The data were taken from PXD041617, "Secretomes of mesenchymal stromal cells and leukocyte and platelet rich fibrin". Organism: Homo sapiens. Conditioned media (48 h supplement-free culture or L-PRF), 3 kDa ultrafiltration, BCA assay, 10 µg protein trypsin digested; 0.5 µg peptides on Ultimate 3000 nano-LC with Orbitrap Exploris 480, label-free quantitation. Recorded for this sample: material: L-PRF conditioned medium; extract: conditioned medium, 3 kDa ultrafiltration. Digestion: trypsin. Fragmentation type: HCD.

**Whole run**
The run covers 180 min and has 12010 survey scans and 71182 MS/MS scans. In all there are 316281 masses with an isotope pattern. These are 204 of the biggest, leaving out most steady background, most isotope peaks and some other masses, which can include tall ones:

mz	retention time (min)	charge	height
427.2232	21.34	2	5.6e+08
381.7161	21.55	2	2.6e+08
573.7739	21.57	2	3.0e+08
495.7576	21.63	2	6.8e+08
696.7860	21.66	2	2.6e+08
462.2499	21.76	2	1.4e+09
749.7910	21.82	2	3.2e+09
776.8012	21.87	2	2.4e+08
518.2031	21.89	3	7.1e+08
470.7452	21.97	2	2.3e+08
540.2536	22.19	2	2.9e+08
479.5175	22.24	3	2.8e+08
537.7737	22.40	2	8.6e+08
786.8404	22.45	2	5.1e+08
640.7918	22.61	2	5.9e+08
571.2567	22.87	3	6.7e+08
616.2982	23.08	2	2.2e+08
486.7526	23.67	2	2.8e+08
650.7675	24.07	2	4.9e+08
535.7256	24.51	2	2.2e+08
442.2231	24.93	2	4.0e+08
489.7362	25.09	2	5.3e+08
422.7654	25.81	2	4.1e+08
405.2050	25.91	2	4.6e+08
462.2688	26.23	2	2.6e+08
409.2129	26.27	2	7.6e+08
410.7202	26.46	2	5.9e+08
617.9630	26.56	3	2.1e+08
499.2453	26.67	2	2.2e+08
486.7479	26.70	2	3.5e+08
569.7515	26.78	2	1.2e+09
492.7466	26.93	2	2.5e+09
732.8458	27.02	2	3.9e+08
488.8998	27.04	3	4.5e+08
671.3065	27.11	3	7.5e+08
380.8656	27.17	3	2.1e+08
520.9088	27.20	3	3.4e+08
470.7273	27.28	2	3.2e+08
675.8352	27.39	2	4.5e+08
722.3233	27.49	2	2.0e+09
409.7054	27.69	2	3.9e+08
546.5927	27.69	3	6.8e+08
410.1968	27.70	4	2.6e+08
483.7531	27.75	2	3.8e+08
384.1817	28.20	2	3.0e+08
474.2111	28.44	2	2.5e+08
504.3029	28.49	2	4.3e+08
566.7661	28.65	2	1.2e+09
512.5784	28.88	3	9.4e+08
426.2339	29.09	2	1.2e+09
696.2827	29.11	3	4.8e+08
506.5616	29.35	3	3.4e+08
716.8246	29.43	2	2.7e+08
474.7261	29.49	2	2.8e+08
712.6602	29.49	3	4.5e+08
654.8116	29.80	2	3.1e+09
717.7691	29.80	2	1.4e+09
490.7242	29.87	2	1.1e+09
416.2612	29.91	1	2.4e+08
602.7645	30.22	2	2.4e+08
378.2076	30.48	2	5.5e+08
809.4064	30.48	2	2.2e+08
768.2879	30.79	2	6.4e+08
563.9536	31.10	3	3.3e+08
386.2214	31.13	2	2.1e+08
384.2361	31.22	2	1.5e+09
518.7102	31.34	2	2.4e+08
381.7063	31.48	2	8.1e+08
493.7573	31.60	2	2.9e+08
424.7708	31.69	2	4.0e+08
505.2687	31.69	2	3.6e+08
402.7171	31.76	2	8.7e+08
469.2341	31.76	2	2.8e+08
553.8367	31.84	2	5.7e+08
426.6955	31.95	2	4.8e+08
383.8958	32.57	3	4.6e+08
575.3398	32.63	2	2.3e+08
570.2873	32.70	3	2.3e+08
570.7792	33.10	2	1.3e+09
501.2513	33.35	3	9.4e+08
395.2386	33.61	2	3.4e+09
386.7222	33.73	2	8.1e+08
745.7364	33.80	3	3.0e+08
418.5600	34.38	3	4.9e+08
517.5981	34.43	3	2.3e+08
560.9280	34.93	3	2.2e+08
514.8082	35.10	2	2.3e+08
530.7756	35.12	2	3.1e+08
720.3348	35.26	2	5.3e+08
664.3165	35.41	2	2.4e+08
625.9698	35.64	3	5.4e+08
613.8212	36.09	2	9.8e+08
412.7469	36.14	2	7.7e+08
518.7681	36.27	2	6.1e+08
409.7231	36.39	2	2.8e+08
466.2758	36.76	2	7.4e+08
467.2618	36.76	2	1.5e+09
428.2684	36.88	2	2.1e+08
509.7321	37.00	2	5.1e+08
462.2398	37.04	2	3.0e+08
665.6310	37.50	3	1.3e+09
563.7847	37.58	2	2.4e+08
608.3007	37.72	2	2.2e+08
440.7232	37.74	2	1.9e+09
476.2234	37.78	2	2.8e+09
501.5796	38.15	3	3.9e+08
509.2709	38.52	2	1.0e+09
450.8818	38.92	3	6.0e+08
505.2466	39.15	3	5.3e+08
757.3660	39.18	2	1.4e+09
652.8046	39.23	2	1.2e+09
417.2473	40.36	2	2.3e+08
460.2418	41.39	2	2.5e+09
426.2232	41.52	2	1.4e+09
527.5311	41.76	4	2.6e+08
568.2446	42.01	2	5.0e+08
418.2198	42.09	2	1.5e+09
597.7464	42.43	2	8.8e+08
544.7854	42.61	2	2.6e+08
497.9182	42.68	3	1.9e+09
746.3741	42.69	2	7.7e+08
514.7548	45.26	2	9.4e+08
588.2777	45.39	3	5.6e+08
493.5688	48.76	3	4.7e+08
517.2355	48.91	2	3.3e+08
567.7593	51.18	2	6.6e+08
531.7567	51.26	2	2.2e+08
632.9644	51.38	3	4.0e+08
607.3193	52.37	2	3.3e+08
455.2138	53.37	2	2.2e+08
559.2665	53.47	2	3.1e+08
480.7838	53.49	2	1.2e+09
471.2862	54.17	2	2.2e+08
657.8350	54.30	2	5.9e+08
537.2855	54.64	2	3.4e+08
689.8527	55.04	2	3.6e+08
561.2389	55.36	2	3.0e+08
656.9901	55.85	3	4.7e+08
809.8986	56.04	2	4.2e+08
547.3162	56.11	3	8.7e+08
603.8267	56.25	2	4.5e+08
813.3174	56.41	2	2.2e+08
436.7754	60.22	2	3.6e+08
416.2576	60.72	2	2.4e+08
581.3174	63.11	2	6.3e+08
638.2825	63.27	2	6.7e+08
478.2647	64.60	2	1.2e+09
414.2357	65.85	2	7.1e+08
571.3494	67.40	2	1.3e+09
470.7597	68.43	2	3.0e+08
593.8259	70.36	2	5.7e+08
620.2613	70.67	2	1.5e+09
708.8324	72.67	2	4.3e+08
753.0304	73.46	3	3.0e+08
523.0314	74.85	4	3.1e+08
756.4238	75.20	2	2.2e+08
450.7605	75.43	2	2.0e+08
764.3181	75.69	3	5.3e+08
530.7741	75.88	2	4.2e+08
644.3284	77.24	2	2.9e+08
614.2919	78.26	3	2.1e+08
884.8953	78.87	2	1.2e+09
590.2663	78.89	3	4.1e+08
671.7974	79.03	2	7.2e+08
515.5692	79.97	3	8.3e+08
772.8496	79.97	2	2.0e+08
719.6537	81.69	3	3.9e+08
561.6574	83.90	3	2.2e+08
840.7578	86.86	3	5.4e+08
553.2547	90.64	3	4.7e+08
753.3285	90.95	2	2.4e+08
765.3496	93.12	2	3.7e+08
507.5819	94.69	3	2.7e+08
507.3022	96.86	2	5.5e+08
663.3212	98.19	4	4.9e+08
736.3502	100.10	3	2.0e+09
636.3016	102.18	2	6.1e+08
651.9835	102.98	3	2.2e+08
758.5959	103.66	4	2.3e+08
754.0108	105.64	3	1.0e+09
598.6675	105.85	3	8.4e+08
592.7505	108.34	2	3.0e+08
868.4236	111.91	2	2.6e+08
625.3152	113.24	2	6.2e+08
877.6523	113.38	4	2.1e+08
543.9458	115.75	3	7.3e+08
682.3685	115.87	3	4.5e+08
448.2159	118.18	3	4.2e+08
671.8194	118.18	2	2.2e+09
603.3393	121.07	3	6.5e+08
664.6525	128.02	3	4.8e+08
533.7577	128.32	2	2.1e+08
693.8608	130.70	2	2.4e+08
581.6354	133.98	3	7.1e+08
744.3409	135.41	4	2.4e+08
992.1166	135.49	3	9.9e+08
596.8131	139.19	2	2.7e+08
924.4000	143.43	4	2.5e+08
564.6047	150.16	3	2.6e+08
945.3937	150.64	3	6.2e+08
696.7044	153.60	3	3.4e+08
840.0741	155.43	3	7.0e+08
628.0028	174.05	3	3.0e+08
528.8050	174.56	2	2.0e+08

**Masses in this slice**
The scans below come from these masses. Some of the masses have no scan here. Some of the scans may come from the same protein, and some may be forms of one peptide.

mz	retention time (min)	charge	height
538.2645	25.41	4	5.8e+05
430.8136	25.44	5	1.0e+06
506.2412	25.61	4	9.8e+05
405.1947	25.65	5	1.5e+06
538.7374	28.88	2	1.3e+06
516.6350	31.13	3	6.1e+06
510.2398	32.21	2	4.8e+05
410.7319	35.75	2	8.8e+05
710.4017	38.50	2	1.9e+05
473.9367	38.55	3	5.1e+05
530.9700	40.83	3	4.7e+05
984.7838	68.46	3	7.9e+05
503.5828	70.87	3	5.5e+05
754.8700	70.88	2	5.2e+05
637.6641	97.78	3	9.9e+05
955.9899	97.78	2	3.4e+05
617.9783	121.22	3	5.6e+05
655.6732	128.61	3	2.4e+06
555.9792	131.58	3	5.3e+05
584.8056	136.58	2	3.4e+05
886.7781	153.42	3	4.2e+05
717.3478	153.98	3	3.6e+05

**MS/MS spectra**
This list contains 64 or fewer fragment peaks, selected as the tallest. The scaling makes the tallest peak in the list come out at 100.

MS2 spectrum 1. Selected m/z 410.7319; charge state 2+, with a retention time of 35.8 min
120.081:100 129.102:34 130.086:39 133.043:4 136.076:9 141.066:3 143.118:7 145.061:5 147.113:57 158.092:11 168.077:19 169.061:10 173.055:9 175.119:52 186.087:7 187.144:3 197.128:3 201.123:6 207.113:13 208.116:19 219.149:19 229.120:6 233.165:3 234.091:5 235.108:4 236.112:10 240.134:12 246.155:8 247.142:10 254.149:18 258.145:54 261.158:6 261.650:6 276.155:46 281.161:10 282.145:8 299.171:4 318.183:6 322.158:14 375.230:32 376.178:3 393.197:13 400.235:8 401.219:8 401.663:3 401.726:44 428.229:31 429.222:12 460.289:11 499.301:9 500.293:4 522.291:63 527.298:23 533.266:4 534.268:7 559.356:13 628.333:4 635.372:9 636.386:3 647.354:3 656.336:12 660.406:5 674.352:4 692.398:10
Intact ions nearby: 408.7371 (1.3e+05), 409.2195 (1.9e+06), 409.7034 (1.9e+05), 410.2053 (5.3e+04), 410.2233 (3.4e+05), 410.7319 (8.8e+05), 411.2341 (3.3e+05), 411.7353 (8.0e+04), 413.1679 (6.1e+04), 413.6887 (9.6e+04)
Ions assigned:
120.081 → imm. F
522.291 → y4
147.113 → y1
258.145 → y2-18
276.155 → y2
401.726 → precursor-18(2+)
130.086 → y1-17
129.102 → y1-18
428.229 → b4-18
527.298 → b5-18
219.149 → int(FV-28)
168.077 → b2-18
656.336 → b6-18
158.092 → a2
247.142 → int(FV)
169.061 → b2-17
281.161 → b3-18
692.398 → y6
635.372 → y5
282.145 → b3-17
186.087 → b2
318.183 → int(GIF)
229.120 → int(VE)
261.158 → int(IF)
201.123 → int(VE-28)
261.650 → y4(2+)
299.171 → b3
674.352 → b6
233.165 → int(IF-28)
Call: QGIFVEK, probability 99%

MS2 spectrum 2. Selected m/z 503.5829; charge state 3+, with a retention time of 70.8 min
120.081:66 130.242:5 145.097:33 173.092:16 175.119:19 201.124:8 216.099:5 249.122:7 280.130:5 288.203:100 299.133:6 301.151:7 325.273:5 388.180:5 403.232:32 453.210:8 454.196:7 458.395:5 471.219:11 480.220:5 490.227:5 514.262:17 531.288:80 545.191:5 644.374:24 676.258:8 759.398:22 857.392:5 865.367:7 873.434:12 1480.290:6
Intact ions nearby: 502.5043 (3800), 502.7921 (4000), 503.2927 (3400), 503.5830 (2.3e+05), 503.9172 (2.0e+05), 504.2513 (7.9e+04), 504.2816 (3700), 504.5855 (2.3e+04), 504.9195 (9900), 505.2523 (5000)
Ions assigned:
288.203 → y2
531.288 → y4
120.081 → imm. F
145.097 → a2
403.232 → y3
644.374 → y5
759.398 → y6
175.119 → y1
514.262 → y4-17
173.092 → b2
873.434 → y7
471.219 → b5-18
249.122 → int(TF)
865.367 → b8
301.151 → b3
388.180 → b4
216.099 → int(QS)
490.227 → int(FNDL)
Call: TAQSTFNDLQDLR, probability 99%

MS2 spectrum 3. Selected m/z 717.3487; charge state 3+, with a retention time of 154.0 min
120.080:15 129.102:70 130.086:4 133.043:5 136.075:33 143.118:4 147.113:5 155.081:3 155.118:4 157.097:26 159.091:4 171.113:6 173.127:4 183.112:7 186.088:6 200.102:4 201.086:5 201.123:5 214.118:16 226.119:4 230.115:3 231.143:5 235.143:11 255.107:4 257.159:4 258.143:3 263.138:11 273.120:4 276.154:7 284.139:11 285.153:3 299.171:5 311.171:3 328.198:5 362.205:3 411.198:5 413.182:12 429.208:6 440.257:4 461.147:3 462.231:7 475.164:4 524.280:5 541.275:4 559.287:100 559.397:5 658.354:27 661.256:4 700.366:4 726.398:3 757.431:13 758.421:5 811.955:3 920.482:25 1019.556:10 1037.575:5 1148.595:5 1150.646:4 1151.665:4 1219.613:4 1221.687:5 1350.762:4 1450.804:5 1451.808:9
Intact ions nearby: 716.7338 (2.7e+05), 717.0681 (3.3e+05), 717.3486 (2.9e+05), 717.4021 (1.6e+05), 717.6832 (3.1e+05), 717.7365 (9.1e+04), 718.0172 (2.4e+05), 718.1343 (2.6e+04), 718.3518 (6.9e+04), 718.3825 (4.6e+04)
Ions assigned:
559.287 → y4
129.102 → a1
136.075 → imm. Y
658.354 → y5
157.097 → b1
920.482 → y7
214.118 → b2
413.182 → int(PWE)
235.143 → int(VY-28)
263.138 → int(VY)
284.139 → int(PW)
1019.556 → y8
462.231 → y3
183.112 → int(SL-18)
276.154 → y2
186.088 → int(GQ)
429.208 → b4
201.123 → int(SL)
524.280 → b5-18
133.043 → imm. C(cam)
201.086 → int(AE)
1148.595 → y9
147.113 → y1
411.198 → b4-18
173.127 → int(SL-28)
273.120 → int(GQS)
541.275 → y4-18
159.091 → imm. W
130.086 → y1-17
255.107 → int(GQS-18)
362.205 → int(VYV)
258.143 → y2-18
Call: [+43.0058]-LGQSLDC[+57.0215]NAEVYVVPWEK, probability 85% / other, probability 15%

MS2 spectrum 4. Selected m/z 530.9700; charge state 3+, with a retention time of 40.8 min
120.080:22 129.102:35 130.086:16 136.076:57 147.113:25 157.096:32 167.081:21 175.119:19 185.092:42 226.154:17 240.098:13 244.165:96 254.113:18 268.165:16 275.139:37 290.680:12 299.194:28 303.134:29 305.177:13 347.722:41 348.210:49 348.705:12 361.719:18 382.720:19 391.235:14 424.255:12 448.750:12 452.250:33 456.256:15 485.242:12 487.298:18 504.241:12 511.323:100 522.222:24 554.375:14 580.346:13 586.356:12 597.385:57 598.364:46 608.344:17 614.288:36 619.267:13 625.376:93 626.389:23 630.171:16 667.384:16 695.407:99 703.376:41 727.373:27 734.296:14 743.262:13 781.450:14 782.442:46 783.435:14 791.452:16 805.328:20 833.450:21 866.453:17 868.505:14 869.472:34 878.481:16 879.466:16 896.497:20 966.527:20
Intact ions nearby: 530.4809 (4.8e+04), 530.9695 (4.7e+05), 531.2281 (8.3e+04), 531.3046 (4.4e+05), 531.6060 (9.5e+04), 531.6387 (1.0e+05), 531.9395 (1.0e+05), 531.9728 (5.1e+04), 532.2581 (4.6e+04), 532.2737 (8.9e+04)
Ions assigned:
511.323 → y5
695.407 → y7
244.165 → y2
625.376 → b5
597.385 → a5
348.210 → y7(2+)
782.442 → y8
185.092 → int(PS)
129.102 → y1-18
869.472 → y9
452.250 → int(PSPGL)
157.096 → int(PS-28)
147.113 → y1
167.081 → int(PS-18)
966.527 → y10
896.497 → b8
382.720 → y8-18(2+)
361.719 → b6(2+)
226.154 → y2-18
608.344 → b5-17
268.165 → int(PGL)
791.452 → b7-18
879.466 → b8-17
130.086 → y1-17
878.481 → b8-18
868.505 → a8
580.346 → y6-18
290.680 → y6-18(2+)
448.750 → b8(2+)
Call: [+43.0058]-KRPSLPSSPSPGLPK, probability 60% / K[+43.0058]RPSLPSSPSPGLPK, probability 15% / other, probability 25%

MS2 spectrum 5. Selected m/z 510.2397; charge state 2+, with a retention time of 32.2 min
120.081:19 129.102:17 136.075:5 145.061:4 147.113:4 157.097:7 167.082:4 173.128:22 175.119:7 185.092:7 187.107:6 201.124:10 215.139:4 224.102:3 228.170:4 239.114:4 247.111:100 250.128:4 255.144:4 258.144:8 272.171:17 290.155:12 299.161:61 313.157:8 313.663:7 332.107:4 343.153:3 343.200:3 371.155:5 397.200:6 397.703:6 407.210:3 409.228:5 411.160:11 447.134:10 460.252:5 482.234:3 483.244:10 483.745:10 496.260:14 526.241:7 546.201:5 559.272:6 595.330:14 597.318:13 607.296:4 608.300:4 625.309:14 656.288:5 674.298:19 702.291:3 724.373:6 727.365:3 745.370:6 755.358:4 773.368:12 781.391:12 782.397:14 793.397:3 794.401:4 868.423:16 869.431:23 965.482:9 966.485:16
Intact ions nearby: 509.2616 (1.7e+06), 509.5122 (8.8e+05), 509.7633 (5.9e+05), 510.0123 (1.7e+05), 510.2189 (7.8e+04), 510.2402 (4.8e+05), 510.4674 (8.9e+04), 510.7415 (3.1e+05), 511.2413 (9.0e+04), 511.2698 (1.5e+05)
Ions assigned:
247.111 → y2
674.298 → b6
773.368 → b7
447.134 → int(DTDD)
559.272 → b5
745.370 → a7
656.288 → b6-18
755.358 → b7-18
228.170 → b2
332.107 → int(DTD)
343.200 → b3
Call: VKDTDDVPM, probability 98%

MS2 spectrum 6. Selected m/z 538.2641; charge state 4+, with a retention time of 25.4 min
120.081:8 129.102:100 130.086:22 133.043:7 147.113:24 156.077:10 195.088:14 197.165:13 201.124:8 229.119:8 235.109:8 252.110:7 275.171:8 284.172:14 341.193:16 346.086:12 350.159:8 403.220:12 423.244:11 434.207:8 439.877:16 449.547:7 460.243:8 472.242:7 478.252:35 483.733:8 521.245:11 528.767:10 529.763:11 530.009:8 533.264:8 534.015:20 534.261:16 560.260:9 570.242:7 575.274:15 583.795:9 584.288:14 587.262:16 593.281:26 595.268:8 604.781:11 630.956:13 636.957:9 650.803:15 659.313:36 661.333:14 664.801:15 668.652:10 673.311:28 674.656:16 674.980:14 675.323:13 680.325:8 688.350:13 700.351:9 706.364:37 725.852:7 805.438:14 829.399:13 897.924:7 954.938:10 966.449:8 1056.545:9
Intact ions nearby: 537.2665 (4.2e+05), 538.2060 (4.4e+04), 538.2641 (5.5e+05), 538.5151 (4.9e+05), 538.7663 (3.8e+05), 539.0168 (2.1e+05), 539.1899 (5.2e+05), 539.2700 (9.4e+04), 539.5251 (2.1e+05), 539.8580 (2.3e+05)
Ions assigned:
129.102 → y1-18
706.364 → y6
478.252 → y4
673.311 → b12(2+)
593.281 → y5
147.113 → y1
130.086 → y1-17
534.015 → precursor-17(4+)
674.656 → y18(3+)
341.193 → y3
534.261 → precursor-17(4+)+i
587.262 → b5
575.274 → y5-18
664.801 → b12-17(2+)
284.172 → y2
661.333 → y12(2+)
805.438 → y7
584.288 → y11-17(2+)
195.088 → int(GH)
688.350 → y6-18
829.399 → b7
346.086 → int(DDD)
403.220 → y7(2+)
604.781 → b11(2+)
528.767 → y10(2+)
954.938 → y17(2+)
668.652 → b18(3+)
583.795 → y11-18(2+)
636.957 → y17(3+)
700.351 → b6
1056.545 → y10
460.243 → y4-18
229.119 → int(LD)
483.733 → b8(2+)
966.449 → b8
201.124 → int(LD-28)
472.242 → b4
570.242 → b5-17
725.852 → y13(2+)
252.110 → int(GGH)
Call: KLDDDLEHQGGHVLDHGHK, probability 99%

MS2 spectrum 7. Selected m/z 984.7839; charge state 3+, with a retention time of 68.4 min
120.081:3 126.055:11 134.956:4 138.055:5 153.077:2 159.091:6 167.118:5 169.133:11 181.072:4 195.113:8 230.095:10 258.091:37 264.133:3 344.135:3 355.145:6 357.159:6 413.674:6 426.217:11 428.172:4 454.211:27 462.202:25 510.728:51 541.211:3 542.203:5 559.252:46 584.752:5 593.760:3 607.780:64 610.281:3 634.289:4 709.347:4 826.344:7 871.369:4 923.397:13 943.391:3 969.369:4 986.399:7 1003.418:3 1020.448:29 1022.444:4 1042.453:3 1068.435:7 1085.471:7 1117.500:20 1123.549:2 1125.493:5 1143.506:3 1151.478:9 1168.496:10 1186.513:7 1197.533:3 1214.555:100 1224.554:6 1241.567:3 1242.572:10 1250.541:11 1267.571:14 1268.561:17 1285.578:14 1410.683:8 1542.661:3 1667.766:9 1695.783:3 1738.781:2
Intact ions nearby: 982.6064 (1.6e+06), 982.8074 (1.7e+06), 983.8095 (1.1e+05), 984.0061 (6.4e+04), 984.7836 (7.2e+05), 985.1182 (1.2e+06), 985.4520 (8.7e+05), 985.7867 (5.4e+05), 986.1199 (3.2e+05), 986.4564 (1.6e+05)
Ions assigned: none
Call: unassigned

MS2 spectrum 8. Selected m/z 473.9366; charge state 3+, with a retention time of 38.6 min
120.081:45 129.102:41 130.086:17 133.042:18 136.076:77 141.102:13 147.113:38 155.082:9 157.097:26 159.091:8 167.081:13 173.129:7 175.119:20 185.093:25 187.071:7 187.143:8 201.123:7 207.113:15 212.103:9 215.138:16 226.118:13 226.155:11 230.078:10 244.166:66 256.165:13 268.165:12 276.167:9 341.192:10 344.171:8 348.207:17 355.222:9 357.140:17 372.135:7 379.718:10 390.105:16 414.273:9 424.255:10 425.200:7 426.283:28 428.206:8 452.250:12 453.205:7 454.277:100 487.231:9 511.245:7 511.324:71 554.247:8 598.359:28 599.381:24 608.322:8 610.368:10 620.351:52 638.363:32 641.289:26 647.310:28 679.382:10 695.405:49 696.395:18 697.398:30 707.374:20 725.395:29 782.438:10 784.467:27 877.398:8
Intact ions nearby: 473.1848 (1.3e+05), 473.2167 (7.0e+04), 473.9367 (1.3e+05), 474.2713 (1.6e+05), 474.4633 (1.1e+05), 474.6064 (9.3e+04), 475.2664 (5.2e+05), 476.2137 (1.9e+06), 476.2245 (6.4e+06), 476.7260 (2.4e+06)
Ions assigned:
454.277 → b4
511.324 → y5
244.166 → y2
620.351 → b6-18
695.405 → y7
129.102 → y1-18
147.113 → y1
638.363 → b6
697.398 → a7
725.395 → b7
598.359 → y6
426.283 → a4
157.097 → int(PS-28)
185.093 → int(PS)
707.374 → b7-18
130.086 → y1-17
348.207 → y7(2+)
167.081 → int(PS-18)
256.165 → y5(2+)
452.250 → int(PSPGL)
268.165 → int(PGL)
226.155 → y2-18
610.368 → a6
782.438 → y8
341.192 → b3
155.082 → int(PG)
276.167 → b5(2+)
414.273 → y4
173.129 → int(SL-28)
201.123 → int(SL)
Call: RPSLPSSPSPGLPK, probability 99%

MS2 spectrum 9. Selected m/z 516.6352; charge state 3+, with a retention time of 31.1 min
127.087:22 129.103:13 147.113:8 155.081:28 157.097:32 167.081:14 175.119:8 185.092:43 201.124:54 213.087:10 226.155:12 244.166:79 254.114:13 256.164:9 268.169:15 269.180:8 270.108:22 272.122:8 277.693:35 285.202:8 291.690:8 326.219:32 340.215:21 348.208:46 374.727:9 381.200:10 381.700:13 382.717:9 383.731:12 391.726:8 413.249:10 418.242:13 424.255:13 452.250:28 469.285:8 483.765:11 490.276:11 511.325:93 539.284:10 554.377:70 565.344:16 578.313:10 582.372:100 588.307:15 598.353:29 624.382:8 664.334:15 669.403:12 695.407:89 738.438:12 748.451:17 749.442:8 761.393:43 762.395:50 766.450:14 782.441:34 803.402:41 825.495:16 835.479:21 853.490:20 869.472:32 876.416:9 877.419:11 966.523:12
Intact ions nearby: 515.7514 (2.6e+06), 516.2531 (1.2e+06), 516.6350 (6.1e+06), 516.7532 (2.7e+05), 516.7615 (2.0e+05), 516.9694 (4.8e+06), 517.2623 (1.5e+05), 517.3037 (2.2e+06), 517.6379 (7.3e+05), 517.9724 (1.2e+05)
Against scan 8, the neutral mass is about 128.10 Da heavier. The peaks in common include scan 8's y1, y2, y5, y5(2+), y6, y7, y7(2+) and y8. Shifted by that mass, divided by the ion's charge: that scan's b3 to 469.285 (b4 here), b4 to 582.372 (b5 here), b5(2+) to 340.215 (b6(2+) here), b6 to 766.450 (b7 here), b7 to 853.490 (b8 here).
Ions assigned:
582.372 → b5
511.325 → y5
695.407 → y7
244.166 → y2
554.377 → a5
201.124 → int(SL)
348.208 → y7(2+)
185.092 → int(PS)
782.441 → y8
157.097 → int(PS-28)
869.472 → y9
598.353 → y6
452.250 → int(PSPGL)
155.081 → int(PG)
127.087 → int(PG-28)
835.479 → b8-18
340.215 → b6(2+)
853.490 → b8
748.451 → b7-18
825.495 → a8
565.344 → b5-17
167.081 → int(PS-18)
766.450 → b7
254.114 → int(PSS-18)
418.242 → b8-18(2+)
129.103 → y1-18
966.523 → y10
383.731 → b7(2+)
226.155 → y2-18
483.765 → y10(2+)
382.717 → y8-18(2+)
256.164 → y5(2+)
374.727 → b7-18(2+)
272.122 → int(PSS)
291.690 → b5(2+)
469.285 → b4
147.113 → y1
285.202 → b2
391.726 → y8(2+)
Call: KRPSLPSSPSPGLPK, probability 99%

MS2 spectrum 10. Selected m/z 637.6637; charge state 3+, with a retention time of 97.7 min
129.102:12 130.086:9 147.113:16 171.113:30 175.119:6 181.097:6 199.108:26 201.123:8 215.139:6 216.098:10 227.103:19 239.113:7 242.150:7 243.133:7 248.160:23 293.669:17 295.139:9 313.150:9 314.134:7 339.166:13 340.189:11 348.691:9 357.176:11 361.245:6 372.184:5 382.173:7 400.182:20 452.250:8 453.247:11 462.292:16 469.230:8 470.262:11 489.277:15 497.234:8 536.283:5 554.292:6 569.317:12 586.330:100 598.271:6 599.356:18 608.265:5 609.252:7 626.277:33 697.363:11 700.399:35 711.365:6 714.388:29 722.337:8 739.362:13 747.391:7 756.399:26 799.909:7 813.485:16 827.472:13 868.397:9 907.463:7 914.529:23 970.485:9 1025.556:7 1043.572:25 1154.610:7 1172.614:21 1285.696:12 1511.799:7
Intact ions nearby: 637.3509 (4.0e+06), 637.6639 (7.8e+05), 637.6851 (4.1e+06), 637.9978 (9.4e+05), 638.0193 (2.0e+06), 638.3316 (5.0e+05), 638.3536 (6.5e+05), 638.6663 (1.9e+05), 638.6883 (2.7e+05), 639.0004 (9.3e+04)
Ions assigned:
700.399 → y6
626.277 → b6
171.113 → a2
756.399 → y13(2+)
199.108 → b2
1043.572 → y9
248.160 → y2
914.529 → y8
1172.614 → y10
400.182 → b4
227.103 → int(PE)
599.356 → y5
813.485 → y7
147.113 → y1
462.292 → y4
739.362 → b7
129.102 → y1-18
1285.696 → y11
340.189 → int(PEL)
453.247 → int(TLTH)
216.098 → int(TN)
313.150 → b3
868.397 → b8
130.086 → y1-17
295.139 → b3-18
469.230 → int(PELE)
722.337 → b7-17
497.234 → b5
799.909 → y14(2+)
747.391 → y13-18(2+)
239.113 → int(TH)
609.252 → b6-17
314.134 → int(SPE)
243.133 → int(EL)
1511.799 → y13
382.173 → b4-18
1025.556 → y9-18
907.463 → y16(2+)
1154.610 → y10-18
361.245 → y3
181.097 → b2-18
598.271 → int(PELEE)
215.139 → int(TL)
711.365 → a7
608.265 → b6-18
Call: PTNSPELEETLTHTITK, probability 99%

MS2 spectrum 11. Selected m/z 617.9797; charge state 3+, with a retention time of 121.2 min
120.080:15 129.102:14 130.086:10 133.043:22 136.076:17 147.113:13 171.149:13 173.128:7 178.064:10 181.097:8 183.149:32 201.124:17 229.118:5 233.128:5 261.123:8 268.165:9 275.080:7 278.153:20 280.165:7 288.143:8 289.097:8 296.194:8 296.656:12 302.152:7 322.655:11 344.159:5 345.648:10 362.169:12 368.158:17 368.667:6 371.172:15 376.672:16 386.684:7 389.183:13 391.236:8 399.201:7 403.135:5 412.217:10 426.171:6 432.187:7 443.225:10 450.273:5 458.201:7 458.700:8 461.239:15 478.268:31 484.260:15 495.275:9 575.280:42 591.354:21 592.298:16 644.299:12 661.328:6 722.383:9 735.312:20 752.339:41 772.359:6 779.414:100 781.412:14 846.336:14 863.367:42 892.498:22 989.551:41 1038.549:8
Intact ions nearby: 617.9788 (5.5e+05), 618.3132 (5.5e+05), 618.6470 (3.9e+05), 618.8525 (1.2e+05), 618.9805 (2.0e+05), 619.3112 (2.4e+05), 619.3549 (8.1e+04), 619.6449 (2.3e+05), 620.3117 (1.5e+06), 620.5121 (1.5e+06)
Ions assigned:
779.414 → y7
863.367 → b7
575.280 → b5
989.551 → y9
478.268 → y4
133.043 → imm. C(cam)
892.498 → y8
591.354 → y5
278.153 → y2
735.312 → b6
201.124 → int(TV)
136.076 → imm. Y
461.239 → b4
129.102 → y1-18
846.336 → b7-17
389.183 → int(GMIS)
147.113 → y1
362.169 → b3
412.217 → int(PTVN)
443.225 → b4-18
130.086 → y1-17
268.165 → int(PLG)
495.275 → y9(2+)
391.236 → y3
261.123 → b2
289.097 → int(C[+57.0215]Q)
302.152 → int(LGM)
173.128 → int(TV-28)
275.080 → int(NC[+57.0215])
233.128 → a2
403.135 → int(NC[+57.0215]Q)
344.159 → b3-18
Call: YPTVNC[+57.0215]QPLGMISLMK, probability 95% / PYTVNC[+57.0215]QPLGMISLMK, probability 5%

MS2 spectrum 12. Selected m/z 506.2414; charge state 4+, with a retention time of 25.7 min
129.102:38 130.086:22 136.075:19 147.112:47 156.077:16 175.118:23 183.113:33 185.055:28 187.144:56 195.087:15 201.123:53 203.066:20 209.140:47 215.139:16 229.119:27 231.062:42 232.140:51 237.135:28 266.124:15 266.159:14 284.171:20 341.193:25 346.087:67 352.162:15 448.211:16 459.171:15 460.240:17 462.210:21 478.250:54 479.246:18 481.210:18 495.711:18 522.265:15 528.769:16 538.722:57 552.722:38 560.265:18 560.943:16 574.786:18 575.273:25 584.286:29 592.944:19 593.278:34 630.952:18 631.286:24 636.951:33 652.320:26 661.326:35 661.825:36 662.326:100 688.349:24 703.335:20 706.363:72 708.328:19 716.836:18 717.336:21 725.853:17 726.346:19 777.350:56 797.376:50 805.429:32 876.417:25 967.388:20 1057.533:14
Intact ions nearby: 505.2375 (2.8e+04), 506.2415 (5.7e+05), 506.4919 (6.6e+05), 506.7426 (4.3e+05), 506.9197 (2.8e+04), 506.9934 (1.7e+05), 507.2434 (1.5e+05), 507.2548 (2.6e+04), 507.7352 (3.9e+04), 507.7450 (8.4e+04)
Relative to scan 6, the neutral mass is about 128.09 Da lighter. Recurring here: scan 6's y4, y5, y6, y7, y10(2+), y12(2+), y13(2+) and y17(3+). Moved by the same mass: scan 6's b5 to 459.171 (b4 here).
Ions assigned:
706.363 → y6
346.087 → int(DDD)
478.250 → y4
201.123 → a2
147.112 → y1
129.102 → y1-18
661.825 → y12(2+)+i
661.326 → y12(2+)
593.278 → y5
636.951 → y17(3+)
805.429 → y7
584.286 → y11-17(2+)
229.119 → b2
652.320 → y12-18(2+)
341.193 → y3
688.349 → y6-18
130.086 → y1-17
717.336 → y13-17(2+)
284.171 → y2
716.836 → y13-18(2+)
460.240 → y4-18
725.853 → y13(2+)
528.769 → y10(2+)
459.171 → b4
266.159 → y2-18
Call: LDDDLEHQGGHVLDHGHK, probability 99%

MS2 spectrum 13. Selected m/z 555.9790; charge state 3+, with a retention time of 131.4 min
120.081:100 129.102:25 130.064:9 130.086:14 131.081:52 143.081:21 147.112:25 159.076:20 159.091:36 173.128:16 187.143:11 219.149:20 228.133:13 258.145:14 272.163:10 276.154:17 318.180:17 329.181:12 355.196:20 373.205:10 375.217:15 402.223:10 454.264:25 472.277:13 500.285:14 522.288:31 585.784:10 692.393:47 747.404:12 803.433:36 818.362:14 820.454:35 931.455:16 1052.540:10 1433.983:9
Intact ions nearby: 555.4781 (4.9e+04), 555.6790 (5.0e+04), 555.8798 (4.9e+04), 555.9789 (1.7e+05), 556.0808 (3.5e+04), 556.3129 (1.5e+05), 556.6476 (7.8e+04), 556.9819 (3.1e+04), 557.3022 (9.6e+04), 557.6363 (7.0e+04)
Compared with scan 1, this peptide measures about 845.47 Da heavier. Recurring here: that scan's y1, y2, y4 and y6.
Ions assigned:
120.081 → imm. F
131.081 → a2
692.393 → y6
803.433 → y7-17
820.454 → y7
522.288 → y4
454.264 → b5-18
129.102 → y1-18
147.112 → y1
159.076 → b2
355.196 → b4-18
276.154 → y2
318.180 → int(GIF)
375.217 → y3
258.145 → y2-18
130.086 → y1-17
228.133 → int(VQ)
472.277 → b5
329.181 → int(TVQ)
747.404 → b7
373.205 → b4
272.163 → b3
402.223 → y7-17(2+)
Call: SALTVQFVQGIFVEK, probability 99%

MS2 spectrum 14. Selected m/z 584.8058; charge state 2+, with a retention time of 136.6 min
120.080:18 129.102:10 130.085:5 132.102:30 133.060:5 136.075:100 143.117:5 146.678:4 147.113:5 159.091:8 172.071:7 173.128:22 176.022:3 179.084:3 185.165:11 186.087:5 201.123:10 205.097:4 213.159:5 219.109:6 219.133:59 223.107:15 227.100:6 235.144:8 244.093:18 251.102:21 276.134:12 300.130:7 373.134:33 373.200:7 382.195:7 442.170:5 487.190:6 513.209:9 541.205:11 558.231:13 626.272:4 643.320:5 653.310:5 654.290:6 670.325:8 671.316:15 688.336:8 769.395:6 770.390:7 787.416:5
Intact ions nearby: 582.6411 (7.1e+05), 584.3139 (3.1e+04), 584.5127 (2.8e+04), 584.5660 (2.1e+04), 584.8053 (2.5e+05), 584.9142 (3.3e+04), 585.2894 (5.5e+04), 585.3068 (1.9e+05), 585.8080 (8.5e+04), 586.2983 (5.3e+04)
Ions assigned:
136.075 → imm. Y
219.133 → y2
132.102 → y1
251.102 → int(YS)
120.080 → imm. F
671.316 → b7-17
223.107 → int(YS-28)
558.231 → b6-17
276.134 → int(GFA)
185.165 → int(LV-28)
201.123 → y2-18
670.325 → b7-18
688.336 → b7
382.195 → y3
770.390 → b8-17
172.071 → b2
300.130 → b3
769.395 → b8-18
487.190 → b5-17
213.159 → int(LV)
186.087 → int(GQ)
787.416 → b8
205.097 → int(GF)
Call: NGQGFALVYSI, probability 99%

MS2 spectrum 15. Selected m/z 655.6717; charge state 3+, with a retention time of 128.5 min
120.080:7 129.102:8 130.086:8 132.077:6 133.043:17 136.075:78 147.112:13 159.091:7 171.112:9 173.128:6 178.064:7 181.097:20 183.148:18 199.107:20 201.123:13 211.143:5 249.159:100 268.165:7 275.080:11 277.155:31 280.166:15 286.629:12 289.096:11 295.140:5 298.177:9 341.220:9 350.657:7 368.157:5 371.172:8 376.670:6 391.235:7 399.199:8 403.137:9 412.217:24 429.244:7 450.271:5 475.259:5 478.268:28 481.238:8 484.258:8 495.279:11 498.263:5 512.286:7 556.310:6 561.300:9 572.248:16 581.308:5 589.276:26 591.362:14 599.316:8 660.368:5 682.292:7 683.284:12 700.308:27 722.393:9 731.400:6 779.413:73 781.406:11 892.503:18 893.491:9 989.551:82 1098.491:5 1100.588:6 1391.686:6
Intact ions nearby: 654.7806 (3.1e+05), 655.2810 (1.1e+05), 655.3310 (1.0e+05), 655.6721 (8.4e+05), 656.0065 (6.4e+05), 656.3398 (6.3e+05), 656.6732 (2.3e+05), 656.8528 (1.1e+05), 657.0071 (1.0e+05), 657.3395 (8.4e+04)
Against scan 11, this peptide measures about 113.08 Da heavier. Shared peaks include that scan's y1, y3, y4, y7, y8, y9 and y9(2+).
Ions assigned:
249.159 → a2
989.551 → y9
136.075 → imm. Y
779.413 → y7
277.155 → b2
478.268 → y4
700.308 → int(PTVNC[+57.0215]Q)
412.217 → int(PTVN)
199.107 → int(PT)
181.097 → int(PT-18)
892.503 → y8
183.148 → int(PL-28)
133.043 → imm. C(cam)
572.248 → int(PTVNC[+57.0215])
280.166 → int(PTV-18)
147.112 → y1
201.123 → int(TV)
289.096 → int(C[+57.0215]Q)
275.080 → int(NC[+57.0215])
495.279 → y9(2+)
298.177 → int(PTV)
171.112 → int(LG)
403.137 → int(NC[+57.0215]Q)
722.393 → y6
130.086 → y1-17
129.102 → y1-18
268.165 → int(PLG)
391.235 → y3
512.286 → int(PLGMI)
1100.588 → y10-17
556.310 → b5-18
1391.686 → y12
173.128 → int(TV-28)
475.259 → b4
211.143 → int(PL)
Call: IYPTVNC[+57.0215]QPLGMISLMK, probability 99%

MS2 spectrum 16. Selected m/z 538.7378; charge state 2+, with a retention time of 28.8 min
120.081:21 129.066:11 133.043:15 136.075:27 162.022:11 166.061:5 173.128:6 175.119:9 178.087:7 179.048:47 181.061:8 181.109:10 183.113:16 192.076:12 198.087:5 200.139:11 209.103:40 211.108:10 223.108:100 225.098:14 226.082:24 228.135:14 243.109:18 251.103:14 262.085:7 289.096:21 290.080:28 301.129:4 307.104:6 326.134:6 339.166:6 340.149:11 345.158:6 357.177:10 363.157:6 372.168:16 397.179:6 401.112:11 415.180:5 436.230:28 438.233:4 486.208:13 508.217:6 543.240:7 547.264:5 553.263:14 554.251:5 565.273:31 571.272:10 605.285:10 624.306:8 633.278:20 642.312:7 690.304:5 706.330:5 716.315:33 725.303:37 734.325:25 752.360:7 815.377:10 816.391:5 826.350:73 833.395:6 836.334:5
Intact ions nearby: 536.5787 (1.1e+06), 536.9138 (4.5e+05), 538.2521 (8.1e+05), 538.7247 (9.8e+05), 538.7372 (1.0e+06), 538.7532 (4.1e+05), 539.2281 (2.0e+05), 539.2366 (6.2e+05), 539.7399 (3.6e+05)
Ions assigned:
179.048 → y1
290.080 → y2-17
289.096 → y2-18
133.043 → imm. C(cam)
228.135 → b2
553.263 → b5-18
200.139 → a2
340.149 → b3-17
357.177 → b3
571.272 → b5
211.108 → b2-17
642.312 → b6
752.360 → b7-18
307.104 → y2
339.166 → b3-18
554.251 → b5-17
415.180 → int(EVDA)
438.233 → b4-18
Call: QVEVDAQQC[+57.0215], probability 99%

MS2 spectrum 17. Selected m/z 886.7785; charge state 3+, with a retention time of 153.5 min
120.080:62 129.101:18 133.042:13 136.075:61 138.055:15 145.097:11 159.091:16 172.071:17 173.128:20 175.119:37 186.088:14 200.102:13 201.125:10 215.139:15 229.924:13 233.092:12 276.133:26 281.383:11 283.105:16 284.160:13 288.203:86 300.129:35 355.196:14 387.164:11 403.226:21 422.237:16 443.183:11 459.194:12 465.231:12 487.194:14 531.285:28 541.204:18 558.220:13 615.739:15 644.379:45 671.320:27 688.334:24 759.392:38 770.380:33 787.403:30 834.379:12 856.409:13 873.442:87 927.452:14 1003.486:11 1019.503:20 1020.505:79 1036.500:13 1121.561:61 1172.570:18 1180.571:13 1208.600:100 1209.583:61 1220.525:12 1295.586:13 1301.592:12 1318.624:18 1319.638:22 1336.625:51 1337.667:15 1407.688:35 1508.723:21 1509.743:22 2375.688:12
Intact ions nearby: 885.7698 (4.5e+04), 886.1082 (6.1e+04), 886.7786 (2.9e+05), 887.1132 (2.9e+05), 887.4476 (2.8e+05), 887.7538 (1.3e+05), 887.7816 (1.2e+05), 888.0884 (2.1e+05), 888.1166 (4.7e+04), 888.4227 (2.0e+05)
Against scan 2, the neutral mass is about 1149.59 Da heavier. Shared peaks include that scan's y1, y2, y3, y4, y5, y6 and y7.
Ions assigned:
1208.600 → y10
873.442 → y7
288.203 → y2
1020.505 → y8
120.080 → imm. F
136.075 → imm. Y
1121.561 → y9
1336.625 → y11
644.379 → y5
759.392 → y6
175.119 → y1
1407.688 → y12
300.129 → b3
770.380 → b8-17
787.403 → b8
531.285 → y4
671.320 → b7-17
276.133 → int(GFA)
688.334 → b7
1319.638 → y11-17
403.226 → y3
1508.723 → y13
1019.503 → b10-18
1318.624 → y11-18
172.071 → b2
283.105 → b3-17
215.139 → int(IT)
186.088 → int(GQ)
487.194 → b5-17
927.452 → y16-18(2+)
200.102 → int(AQ)
856.409 → y7-17
558.220 → b6-17
465.231 → int(YSIT)
1003.486 → y8-17
Call: NGQGFALVYSITAQSTFNDLQDLR, probability 99%

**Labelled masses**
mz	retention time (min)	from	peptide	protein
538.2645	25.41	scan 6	KLDDDLEHQGGHVLDHGHK	KNG1
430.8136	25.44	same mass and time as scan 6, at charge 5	KLDDDLEHQGGHVLDHGHK	KNG1
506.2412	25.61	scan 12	LDDDLEHQGGHVLDHGHK	KNG1
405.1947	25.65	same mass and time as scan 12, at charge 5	LDDDLEHQGGHVLDHGHK	KNG1
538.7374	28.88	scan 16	QVEVDAQQC[+57.0215]	RAP1B (or a close relative)
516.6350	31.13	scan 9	KRPSLPSSPSPGLPK	TGFB1I1
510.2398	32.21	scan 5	VKDTDDVPM	RAP1B (or a close relative)
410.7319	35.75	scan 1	QGIFVEK	RAP1B (or a close relative)
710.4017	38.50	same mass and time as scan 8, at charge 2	RPSLPSSPSPGLPK	TGFB1I1
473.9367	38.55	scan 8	RPSLPSSPSPGLPK	TGFB1I1
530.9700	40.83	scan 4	[+43.0058]-KRPSLPSSPSPGLPK (uncertain)	TGFB1I1, if the peptide is right
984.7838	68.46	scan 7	not assigned	-
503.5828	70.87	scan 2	TAQSTFNDLQDLR	RAP1B (or a close relative)
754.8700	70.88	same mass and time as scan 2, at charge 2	TAQSTFNDLQDLR	RAP1B (or a close relative)
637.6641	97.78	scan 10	PTNSPELEETLTHTITK	KNG1
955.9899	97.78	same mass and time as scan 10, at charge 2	PTNSPELEETLTHTITK	KNG1
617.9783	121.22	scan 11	YPTVNC[+57.0215]QPLGMISLMK	KNG1
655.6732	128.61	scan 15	IYPTVNC[+57.0215]QPLGMISLMK	KNG1
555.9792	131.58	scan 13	SALTVQFVQGIFVEK	RAP1B (or a close relative)
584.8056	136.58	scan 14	NGQGFALVYSI	RAP1B (or a close relative)
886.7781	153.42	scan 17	NGQGFALVYSITAQSTFNDLQDLR	RAP1B (or a close relative)
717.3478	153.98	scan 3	[+43.0058]-LGQSLDC[+57.0215]NAEVYVVPWEK	KNG1

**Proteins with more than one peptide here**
- Scans 1, 2, 5, 13, 14, 16 and 17: 7 peptides of Ras-related protein Rap-1b (RAP1B, P61224). These scans cover residues 17-31, 43-51, 74-97 and 103-111 of its 184 residues. Each could also come from a close relative.
- Scans 3, 6, 10, 11, 12 and 15: 6 peptides of Kininogen-1 (KNG1, P01042). These scans cover residues 272-288, 345-362, 364-380 and 478-496 of its 644 residues.
- Scans 8 and 9: 2 peptides of Transforming growth factor beta-1-induced transcript 1 protein (TGFB1I1, O43294). These scans cover residues 134-148 of its 461 residues. Scan 4 may belong here too.